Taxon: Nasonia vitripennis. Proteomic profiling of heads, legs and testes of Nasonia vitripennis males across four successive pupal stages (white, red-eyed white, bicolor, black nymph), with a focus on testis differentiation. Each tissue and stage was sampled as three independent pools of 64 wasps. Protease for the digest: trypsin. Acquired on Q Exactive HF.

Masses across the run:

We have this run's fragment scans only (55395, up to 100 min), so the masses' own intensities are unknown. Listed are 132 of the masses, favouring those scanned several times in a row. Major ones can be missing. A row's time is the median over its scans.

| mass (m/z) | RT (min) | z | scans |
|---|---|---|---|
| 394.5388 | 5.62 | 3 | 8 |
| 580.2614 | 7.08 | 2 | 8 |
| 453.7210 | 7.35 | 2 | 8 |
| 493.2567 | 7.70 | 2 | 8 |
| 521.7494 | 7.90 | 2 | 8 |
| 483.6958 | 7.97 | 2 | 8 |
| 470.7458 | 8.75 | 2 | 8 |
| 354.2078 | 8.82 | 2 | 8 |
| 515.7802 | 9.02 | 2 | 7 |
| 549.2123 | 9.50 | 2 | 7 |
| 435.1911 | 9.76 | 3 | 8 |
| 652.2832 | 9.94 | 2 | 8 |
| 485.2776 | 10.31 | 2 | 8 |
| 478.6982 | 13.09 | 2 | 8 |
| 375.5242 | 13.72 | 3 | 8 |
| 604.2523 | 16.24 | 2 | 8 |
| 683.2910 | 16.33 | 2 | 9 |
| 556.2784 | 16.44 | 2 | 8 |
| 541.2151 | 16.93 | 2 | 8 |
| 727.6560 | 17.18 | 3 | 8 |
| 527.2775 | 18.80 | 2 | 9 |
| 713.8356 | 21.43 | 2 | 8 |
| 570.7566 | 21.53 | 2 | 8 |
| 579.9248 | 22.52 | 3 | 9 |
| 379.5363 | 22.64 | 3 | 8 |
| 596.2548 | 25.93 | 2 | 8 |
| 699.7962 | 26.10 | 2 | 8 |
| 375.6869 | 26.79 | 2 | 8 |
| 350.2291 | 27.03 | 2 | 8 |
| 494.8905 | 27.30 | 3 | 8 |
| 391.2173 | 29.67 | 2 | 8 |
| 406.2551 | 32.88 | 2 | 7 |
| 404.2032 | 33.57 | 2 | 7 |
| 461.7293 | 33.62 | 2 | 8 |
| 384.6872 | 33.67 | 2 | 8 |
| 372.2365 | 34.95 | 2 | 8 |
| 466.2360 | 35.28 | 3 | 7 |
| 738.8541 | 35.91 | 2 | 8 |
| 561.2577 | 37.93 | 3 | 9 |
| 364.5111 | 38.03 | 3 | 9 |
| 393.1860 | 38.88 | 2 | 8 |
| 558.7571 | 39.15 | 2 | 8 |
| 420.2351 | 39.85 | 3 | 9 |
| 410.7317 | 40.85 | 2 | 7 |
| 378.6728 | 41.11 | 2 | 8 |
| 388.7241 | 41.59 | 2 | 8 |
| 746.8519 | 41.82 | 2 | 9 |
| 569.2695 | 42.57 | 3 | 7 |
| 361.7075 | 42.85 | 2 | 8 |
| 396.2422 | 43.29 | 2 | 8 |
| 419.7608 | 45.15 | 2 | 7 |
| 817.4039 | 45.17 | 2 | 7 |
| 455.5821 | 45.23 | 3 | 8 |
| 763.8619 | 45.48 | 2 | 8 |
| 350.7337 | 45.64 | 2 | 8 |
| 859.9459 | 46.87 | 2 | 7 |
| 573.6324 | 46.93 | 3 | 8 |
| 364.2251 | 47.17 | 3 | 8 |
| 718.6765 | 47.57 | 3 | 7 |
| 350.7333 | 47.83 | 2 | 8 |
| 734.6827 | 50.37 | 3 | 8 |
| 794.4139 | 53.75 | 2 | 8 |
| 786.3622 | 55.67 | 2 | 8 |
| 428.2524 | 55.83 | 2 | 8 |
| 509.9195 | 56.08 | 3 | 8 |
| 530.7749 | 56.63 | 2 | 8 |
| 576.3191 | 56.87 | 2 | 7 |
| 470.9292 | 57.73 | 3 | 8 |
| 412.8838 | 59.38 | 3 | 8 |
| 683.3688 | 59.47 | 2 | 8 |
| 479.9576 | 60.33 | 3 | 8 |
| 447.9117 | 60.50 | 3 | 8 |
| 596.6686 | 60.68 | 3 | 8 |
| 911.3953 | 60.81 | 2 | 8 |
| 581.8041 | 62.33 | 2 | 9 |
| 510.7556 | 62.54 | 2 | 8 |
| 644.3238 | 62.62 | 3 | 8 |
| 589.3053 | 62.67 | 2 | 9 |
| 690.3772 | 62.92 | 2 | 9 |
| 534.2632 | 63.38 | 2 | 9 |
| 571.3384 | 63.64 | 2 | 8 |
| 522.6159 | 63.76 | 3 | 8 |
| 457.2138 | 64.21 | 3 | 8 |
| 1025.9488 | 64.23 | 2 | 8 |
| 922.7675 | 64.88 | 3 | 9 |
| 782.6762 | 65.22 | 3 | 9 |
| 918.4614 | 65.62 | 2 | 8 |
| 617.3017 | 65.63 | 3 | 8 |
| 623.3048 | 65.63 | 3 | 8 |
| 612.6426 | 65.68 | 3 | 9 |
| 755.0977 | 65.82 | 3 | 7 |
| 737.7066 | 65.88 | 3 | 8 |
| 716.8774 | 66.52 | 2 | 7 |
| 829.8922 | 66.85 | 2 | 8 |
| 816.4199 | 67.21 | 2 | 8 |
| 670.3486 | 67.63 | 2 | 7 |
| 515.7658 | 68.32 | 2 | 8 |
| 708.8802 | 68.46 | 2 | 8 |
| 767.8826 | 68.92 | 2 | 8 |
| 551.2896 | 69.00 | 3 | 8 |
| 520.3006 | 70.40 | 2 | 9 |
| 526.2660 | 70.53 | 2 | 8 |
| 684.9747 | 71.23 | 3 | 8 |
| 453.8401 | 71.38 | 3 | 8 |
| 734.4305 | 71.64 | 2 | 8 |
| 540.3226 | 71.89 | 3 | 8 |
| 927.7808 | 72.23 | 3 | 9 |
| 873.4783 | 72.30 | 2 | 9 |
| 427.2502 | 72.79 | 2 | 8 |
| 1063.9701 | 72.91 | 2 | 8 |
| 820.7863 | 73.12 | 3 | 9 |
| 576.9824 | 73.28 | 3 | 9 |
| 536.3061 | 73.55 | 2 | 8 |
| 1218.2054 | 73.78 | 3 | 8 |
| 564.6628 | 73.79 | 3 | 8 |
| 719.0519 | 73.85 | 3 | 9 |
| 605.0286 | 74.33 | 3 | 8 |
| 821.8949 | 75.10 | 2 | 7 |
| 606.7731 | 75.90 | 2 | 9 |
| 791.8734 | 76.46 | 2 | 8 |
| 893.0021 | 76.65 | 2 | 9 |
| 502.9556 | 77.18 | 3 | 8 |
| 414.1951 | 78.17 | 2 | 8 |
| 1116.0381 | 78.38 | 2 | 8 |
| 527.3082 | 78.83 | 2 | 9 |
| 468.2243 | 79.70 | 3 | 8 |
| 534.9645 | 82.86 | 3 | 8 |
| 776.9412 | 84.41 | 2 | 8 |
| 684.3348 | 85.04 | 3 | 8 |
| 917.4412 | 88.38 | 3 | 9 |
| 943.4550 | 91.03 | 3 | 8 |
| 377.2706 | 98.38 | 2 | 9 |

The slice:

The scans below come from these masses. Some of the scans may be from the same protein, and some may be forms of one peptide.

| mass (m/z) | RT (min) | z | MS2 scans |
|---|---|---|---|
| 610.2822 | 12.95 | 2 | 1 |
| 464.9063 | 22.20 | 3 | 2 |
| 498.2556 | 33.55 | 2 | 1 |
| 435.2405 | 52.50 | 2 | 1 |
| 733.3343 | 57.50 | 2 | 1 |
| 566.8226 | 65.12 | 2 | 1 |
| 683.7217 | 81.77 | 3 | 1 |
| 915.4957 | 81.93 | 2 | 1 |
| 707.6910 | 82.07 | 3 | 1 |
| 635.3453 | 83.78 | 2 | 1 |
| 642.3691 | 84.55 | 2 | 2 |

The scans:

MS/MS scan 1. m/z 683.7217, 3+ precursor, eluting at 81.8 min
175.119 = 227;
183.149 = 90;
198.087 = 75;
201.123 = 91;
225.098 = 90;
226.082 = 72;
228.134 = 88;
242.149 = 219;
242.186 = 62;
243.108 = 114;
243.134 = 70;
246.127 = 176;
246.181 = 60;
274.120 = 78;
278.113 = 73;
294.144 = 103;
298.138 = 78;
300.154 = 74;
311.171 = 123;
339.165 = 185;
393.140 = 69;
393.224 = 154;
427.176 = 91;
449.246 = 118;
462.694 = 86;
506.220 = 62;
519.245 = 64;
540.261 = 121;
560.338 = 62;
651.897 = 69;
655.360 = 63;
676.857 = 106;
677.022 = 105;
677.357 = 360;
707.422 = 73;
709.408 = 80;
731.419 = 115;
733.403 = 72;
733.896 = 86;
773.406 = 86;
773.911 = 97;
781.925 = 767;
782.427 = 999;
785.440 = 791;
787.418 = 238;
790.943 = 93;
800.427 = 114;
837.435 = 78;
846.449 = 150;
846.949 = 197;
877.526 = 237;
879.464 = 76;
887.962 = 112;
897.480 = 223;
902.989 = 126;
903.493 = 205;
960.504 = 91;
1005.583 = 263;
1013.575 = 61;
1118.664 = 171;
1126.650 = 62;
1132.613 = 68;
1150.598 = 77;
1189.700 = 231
Peak assignments: {"782.427": "y13-NH3++", "1005.583": "y8", "877.526": "y7", "1189.700": "y10", "175.119": "y1", "242.149": "b3", "1118.664": "y9", "790.943": "y13++", "709.408": "y12++", "300.154": "internal DIA", "707.422": "y5", "393.140": "internal NYD", "651.897": "y11++", "506.220": "internal LNYD"}
Best candidate: AGILNYDIALQGIQYLKR - 99%

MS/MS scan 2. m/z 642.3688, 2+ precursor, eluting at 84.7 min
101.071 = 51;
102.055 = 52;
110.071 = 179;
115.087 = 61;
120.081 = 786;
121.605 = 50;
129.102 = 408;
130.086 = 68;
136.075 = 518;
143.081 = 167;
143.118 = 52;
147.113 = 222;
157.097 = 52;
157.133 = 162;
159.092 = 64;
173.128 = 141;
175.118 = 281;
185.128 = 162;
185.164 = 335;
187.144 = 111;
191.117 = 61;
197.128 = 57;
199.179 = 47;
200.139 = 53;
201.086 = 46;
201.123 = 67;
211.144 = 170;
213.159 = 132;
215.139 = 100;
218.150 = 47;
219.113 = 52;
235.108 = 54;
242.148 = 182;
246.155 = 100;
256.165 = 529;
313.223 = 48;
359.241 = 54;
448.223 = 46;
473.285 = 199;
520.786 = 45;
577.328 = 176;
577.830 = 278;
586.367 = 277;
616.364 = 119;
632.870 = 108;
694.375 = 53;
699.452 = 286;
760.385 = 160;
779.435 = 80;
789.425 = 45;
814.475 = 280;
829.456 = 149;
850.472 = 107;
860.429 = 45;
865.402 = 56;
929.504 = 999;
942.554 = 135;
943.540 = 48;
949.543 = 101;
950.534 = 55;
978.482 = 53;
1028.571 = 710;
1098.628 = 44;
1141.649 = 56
Peak assignments: {"929.504": "y8", "1028.571": "y9", "256.165": "b3", "699.452": "y6", "175.118": "y1", "814.475": "y7", "586.367": "y5", "473.285": "y4", "143.081": "b2", "246.155": "y2", "115.087": "a2", "1141.649": "y10", "359.241": "y3"}
Best candidate: AAIVDDLLNLAR - 99%

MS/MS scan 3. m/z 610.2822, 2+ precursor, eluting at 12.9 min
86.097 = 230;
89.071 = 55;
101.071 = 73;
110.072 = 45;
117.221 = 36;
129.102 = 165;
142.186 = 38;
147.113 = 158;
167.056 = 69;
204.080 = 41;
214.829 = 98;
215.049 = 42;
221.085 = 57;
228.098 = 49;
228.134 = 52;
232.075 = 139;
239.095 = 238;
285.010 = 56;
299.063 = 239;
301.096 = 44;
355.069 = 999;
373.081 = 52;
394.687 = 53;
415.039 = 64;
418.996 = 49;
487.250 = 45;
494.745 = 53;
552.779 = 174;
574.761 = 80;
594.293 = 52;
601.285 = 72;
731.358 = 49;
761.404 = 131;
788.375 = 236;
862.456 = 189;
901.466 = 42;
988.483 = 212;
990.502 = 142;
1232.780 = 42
Peak assignments: {"788.375": "y7", "86.097": "L/I immonium", "988.483": "y9", "129.102": "y1-H2O", "147.113": "y1", "232.075": "b2", "574.761": "y10++", "601.285": "precursor-H2O++", "494.745": "y9++", "394.687": "y7++", "594.293": "y5", "731.358": "y6", "110.072": "H immonium", "301.096": "b3-H2O", "901.466": "y8", "204.080": "a2"}
Best candidate: AC(+57.02)SLGHSTC(+57.02)VK - 99%

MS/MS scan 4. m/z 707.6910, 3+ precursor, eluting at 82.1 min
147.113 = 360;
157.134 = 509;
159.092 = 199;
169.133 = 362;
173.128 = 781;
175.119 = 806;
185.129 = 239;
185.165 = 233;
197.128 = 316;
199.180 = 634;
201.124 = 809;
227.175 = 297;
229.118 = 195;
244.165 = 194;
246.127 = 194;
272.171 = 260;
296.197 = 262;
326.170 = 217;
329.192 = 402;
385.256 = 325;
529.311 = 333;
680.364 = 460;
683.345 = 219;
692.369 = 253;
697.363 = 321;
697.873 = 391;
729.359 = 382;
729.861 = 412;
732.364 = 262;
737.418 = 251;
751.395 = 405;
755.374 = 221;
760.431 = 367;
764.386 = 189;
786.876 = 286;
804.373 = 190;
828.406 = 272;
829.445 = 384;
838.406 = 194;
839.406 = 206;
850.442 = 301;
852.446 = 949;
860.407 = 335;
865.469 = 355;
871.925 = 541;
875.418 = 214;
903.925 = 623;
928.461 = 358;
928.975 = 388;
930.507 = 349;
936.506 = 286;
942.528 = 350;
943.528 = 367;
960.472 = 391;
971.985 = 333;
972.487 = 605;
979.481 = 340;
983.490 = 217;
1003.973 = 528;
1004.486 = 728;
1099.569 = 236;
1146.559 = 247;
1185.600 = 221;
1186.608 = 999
Peak assignments: {"1186.608": "b11-NH3", "201.124": "b2", "175.119": "y1", "173.128": "a2", "903.925": "y15++", "972.487": "y17-CH4SO++ isotope", "871.925": "y15-CH4SO++", "1003.973": "y17++", "729.861": "y12++ isotope", "960.472": "y16++", "729.359": "y12++", "860.407": "y14++", "971.985": "y17-CH4SO++", "697.363": "y12-CH4SO++", "786.876": "y13++", "828.406": "y14-CH4SO++", "296.197": "b3-H2O"}
Best candidate: ISLSFDGVLRDDM(+15.99)IGFYR at M+1 - 90%

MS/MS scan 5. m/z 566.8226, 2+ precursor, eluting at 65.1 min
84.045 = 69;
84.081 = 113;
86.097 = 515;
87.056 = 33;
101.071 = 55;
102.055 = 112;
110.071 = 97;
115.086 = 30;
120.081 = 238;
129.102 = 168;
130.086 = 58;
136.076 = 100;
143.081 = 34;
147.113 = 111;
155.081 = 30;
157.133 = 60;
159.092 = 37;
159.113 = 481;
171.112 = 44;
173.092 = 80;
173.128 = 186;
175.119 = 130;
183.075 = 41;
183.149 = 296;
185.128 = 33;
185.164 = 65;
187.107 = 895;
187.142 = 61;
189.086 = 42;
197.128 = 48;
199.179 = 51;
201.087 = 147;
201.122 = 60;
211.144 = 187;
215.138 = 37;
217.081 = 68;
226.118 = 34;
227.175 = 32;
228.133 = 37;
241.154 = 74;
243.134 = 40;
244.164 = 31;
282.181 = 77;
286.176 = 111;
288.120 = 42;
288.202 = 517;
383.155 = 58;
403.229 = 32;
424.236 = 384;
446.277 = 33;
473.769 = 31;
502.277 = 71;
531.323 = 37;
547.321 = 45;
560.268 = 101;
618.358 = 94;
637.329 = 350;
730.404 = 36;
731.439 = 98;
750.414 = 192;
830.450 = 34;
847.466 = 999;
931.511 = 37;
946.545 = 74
Peak assignments: {"847.466": "y7", "187.107": "b2", "288.202": "y2", "86.097": "L/I immonium", "159.113": "a2", "424.236": "y7++", "637.329": "y5", "183.149": "internal PL-CO", "750.414": "y6", "211.144": "internal PL", "175.119": "y1", "286.176": "b3", "560.268": "internal PLAYD", "136.076": "Y immonium", "282.181": "internal PLA", "157.133": "internal LA-CO", "197.128": "internal VP", "185.128": "internal LA", "403.229": "y3", "473.769": "y8++"}
Best candidate: SVVPLAYDLR - 99%
Looks chimeric with: EAAELATWIK, charge 2, m/z 566.31; its peaks: y1 147.113, b2 201.087, y3 446.277, y4 547.321, y5 618.358, y6 731.439

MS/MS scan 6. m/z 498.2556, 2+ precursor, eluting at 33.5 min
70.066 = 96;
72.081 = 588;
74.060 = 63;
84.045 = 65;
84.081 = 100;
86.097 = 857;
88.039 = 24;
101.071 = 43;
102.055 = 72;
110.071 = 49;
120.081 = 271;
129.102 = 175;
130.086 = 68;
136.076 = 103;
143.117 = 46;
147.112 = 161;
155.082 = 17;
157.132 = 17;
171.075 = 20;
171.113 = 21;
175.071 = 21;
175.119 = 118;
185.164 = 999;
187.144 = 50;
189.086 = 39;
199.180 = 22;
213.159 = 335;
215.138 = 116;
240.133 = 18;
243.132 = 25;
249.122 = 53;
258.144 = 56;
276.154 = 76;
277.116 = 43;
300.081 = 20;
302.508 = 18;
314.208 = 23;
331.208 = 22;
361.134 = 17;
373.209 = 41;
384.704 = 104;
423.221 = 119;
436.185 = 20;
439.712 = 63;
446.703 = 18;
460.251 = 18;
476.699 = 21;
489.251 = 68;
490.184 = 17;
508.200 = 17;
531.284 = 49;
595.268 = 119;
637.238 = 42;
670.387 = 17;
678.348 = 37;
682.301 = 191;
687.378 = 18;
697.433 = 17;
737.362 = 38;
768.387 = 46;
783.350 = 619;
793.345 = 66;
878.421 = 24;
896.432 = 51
Peak assignments: {"185.164": "a2", "86.097": "L/I immonium", "783.350": "y7", "72.081": "V immonium", "213.159": "b2", "120.081": "F immonium", "682.301": "y6", "129.102": "y1-H2O", "147.112": "y1", "595.268": "y5", "423.221": "y3", "215.138": "internal LT", "84.081": "K-NH3 immonium", "276.154": "y2", "102.055": "E immonium", "489.251": "precursor-H2O++", "130.086": "y1-NH3", "84.045": "E-H2O immonium", "74.060": "T immonium", "439.712": "y8-H2O++", "258.144": "y2-H2O", "249.122": "internal FE-CO", "896.432": "y8", "187.144": "internal LT-CO", "277.116": "internal FE", "189.086": "internal TS", "878.421": "y8-H2O", "88.039": "D immonium", "314.208": "b3", "171.075": "internal TS-H2O", "361.134": "internal TSGD"}
Best candidate: VLTSGDFEK - 99%

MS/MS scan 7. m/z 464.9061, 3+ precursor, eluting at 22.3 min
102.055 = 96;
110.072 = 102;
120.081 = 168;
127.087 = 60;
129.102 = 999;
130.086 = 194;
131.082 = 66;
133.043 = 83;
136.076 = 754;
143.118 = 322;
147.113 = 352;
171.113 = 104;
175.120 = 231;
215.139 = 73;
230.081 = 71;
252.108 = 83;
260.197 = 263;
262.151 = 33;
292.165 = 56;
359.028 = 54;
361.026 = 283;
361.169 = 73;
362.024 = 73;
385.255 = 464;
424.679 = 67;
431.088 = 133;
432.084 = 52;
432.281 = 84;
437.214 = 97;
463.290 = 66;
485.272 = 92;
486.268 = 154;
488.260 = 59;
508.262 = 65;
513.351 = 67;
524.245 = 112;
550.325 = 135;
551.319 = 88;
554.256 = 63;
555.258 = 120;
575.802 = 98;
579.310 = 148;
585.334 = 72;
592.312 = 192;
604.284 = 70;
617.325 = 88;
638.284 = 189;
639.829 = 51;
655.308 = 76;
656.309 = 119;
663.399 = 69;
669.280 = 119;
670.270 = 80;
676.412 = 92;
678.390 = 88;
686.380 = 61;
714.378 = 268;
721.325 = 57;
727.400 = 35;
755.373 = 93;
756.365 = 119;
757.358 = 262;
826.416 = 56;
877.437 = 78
Peak assignments: {"129.102": "y1-H2O", "136.076": "Y immonium", "147.113": "y1", "260.197": "y2", "130.086": "y1-NH3", "592.312": "y5", "575.802": "y10++", "755.373": "y6", "432.281": "y4", "133.043": "C(cam) immonium", "826.416": "y7", "639.829": "y11++"}
Best candidate: NQRPAAYC(+57.02)TALK - 99%

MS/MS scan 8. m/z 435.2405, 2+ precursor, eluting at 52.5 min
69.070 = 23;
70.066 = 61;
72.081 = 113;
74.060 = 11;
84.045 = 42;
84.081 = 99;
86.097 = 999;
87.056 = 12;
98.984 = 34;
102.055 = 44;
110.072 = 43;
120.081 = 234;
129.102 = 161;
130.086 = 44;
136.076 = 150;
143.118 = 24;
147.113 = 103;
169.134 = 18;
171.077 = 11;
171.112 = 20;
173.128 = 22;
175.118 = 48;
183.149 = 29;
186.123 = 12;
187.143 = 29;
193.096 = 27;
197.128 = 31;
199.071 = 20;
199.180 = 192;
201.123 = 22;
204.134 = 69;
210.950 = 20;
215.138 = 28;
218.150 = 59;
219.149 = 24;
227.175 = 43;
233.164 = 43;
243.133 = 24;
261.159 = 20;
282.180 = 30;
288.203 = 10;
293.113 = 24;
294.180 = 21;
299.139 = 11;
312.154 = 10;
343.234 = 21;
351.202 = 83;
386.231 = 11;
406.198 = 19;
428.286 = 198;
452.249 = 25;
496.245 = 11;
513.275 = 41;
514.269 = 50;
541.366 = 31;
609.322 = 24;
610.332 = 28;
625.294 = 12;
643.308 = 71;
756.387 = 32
Peak assignments: {"86.097": "L/I immonium", "120.081": "F immonium", "199.180": "a2", "129.102": "y1-H2O", "136.076": "Y immonium", "147.113": "y1", "84.081": "K-NH3 immonium", "351.202": "y3", "643.308": "y5", "204.134": "y2", "514.269": "y4", "130.086": "y1-NH3", "102.055": "E immonium", "227.175": "b2", "84.045": "E-H2O immonium", "756.387": "y6", "215.138": "internal LE-CO", "243.133": "internal LE", "293.113": "internal EY", "406.198": "internal LEY", "186.123": "y2-H2O", "625.294": "y5-H2O"}
Best candidate: ILEYFGK - 99%

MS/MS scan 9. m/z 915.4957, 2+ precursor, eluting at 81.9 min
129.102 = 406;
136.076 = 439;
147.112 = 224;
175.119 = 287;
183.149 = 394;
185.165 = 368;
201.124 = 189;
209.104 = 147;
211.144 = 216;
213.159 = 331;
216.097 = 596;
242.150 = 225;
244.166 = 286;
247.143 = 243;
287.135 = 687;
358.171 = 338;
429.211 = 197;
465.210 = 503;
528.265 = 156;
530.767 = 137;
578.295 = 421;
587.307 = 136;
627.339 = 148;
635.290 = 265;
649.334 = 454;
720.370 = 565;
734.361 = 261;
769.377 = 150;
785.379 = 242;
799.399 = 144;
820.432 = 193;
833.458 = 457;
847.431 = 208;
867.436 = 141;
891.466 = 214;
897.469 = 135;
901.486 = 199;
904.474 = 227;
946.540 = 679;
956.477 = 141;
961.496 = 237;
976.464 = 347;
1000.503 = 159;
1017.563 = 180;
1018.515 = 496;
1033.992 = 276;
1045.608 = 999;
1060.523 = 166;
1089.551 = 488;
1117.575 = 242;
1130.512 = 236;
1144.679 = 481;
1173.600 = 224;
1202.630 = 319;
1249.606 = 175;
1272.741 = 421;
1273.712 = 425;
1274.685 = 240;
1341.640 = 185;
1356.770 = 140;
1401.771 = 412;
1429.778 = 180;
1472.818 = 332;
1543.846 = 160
Peak assignments: {"1045.608": "y10", "287.135": "b3", "946.540": "y9", "216.097": "b2", "720.370": "y7", "465.210": "y4", "1144.679": "y11", "833.458": "y8", "649.334": "y6", "578.295": "y5", "1272.741": "y12", "1401.771": "y13", "129.102": "y1-H2O", "185.165": "internal VI-CO", "358.171": "b4", "1472.818": "y14", "213.159": "internal VI", "785.379": "b8", "242.150": "internal ALG", "147.112": "y1", "429.211": "b5", "1543.846": "y15"}
Best candidate: TNAAAEQVVILAALGC(+57.02)TK - 99%

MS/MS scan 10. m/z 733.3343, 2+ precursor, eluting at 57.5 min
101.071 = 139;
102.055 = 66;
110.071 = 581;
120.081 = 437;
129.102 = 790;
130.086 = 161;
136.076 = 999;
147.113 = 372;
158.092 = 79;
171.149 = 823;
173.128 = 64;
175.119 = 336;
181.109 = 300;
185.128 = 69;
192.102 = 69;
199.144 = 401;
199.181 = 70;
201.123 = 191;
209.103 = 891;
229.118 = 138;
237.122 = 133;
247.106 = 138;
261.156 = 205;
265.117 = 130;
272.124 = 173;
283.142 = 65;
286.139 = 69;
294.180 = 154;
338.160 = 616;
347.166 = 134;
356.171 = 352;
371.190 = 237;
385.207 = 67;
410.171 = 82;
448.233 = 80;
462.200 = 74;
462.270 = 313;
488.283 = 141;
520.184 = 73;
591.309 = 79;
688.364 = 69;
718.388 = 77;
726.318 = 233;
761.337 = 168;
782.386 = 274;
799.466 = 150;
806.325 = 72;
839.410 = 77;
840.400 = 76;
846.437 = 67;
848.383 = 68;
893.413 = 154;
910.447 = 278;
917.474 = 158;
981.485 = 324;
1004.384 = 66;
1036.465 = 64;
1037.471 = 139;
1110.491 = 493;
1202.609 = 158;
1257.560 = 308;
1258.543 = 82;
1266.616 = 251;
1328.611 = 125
Peak assignments: {"209.103": "b2", "129.102": "y1-H2O", "338.160": "b3-H2O", "110.071": "H immonium", "1110.491": "y9", "120.081": "F immonium", "147.113": "y1", "356.171": "b3", "462.270": "y4", "1257.560": "y10", "181.109": "a2", "130.086": "y1-NH3", "294.180": "y2", "591.309": "y5", "520.184": "internal PC(+57.02)FD", "1004.384": "b8", "102.055": "E immonium"}
Best candidate: HAFPC(+57.02)FDEPAFK - 99%
Looks chimeric with: VVGDLAQFM(+15.99)VQNK, charge 2, m/z 732.88; its peaks: b2 199.144, y2 261.156, b4 371.190, y4 488.283, y6 782.386, y7 910.447, y8 981.485, y11 1266.616

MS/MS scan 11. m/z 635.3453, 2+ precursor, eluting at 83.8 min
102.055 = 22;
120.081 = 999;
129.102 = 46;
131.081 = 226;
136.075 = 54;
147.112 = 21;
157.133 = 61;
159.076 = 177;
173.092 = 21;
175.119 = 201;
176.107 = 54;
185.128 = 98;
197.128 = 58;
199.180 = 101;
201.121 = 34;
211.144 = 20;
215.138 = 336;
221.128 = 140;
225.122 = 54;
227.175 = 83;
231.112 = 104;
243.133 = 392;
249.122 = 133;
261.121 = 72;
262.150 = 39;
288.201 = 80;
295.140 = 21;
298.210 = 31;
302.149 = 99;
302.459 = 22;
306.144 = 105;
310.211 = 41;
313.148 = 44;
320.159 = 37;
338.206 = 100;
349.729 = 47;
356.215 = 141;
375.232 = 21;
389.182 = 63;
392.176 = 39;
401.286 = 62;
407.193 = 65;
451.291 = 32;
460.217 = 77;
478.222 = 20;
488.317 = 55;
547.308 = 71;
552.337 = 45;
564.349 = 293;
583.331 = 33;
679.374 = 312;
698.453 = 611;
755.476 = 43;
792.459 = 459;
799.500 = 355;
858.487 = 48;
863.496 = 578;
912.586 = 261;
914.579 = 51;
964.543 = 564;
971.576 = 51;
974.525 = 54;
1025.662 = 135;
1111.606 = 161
Peak assignments: {"120.081": "F immonium", "863.496": "y7", "964.543": "y8", "792.459": "y6", "679.374": "y5", "564.349": "y4", "131.081": "a2", "175.119": "y1", "159.076": "b2", "1111.606": "y9", "221.128": "internal FT-CO", "249.122": "internal FT", "306.144": "b3", "231.112": "internal FT-H2O", "199.180": "internal LI-CO", "302.149": "internal AFT-H2O", "185.128": "internal AL", "227.175": "internal LI", "288.201": "y2", "460.217": "b5-H2O", "547.308": "y9-H2O++", "407.193": "b4", "389.182": "b4-H2O", "401.286": "y3", "157.133": "internal AL-CO", "136.075": "Y immonium", "320.159": "internal AFT", "173.092": "internal TA"}
Best candidate: SAFTALDYLIR - 99%
Looks chimeric with: ELLLTPILISR, charge 2, m/z 634.40; its peaks: b2 243.133, y2 262.150, b3 356.215, y3 375.232, y4 488.317, y6 698.453, y7 799.500, y8 912.586

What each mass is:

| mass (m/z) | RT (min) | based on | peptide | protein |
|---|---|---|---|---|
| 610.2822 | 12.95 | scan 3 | AC(+57.02)SLGHSTC(+57.02)VK | Aminopeptidase N (A0A7M7QIJ2) |
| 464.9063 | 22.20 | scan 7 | NQRPAAYC(+57.02)TALK | Aminopeptidase N (A0A7M7QIJ2) |
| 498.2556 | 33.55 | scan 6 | VLTSGDFEK | Aminopeptidase N (A0A7M7QIJ2) |
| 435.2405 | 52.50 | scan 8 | ILEYFGK | Aminopeptidase N (A0A7M7QIJ2) |
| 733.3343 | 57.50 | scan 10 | HAFPC(+57.02)FDEPAFK | Aminopeptidase N (A0A7M7QIJ2) |
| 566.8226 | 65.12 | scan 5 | SVVPLAYDLR | Aminopeptidase N (A0A7M7QIJ2) |
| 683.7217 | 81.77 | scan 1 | AGILNYDIALQGIQYLKR | Aminopeptidase N (A0A7M7QIJ2) |
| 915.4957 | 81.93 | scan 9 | TNAAAEQVVILAALGC(+57.02)TK | Aminopeptidase N (A0A7M7QIJ2) |
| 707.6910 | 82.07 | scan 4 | ISLSFDGVLRDDM(+15.99)IGFYR at M+1 | Aminopeptidase N (A0A7M7QIJ2) |
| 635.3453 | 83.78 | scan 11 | SAFTALDYLIR | Aminopeptidase N (A0A7M7QIJ2) |
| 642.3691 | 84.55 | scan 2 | AAIVDDLLNLAR | Aminopeptidase N (A0A7M7QIJ2) |

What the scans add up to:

- Scans 1, 2, 3, 4, 5, 6, 7, 8, 9, 10 and 11: 11 peptides of Aminopeptidase N (A0A7M7QIJ2). These scans cover residues 43-52, 132-149, 173-184, 264-270, 584-592, 599-628, 637-647, 696-706, 725-736 and 753-770 of its 2692 residues.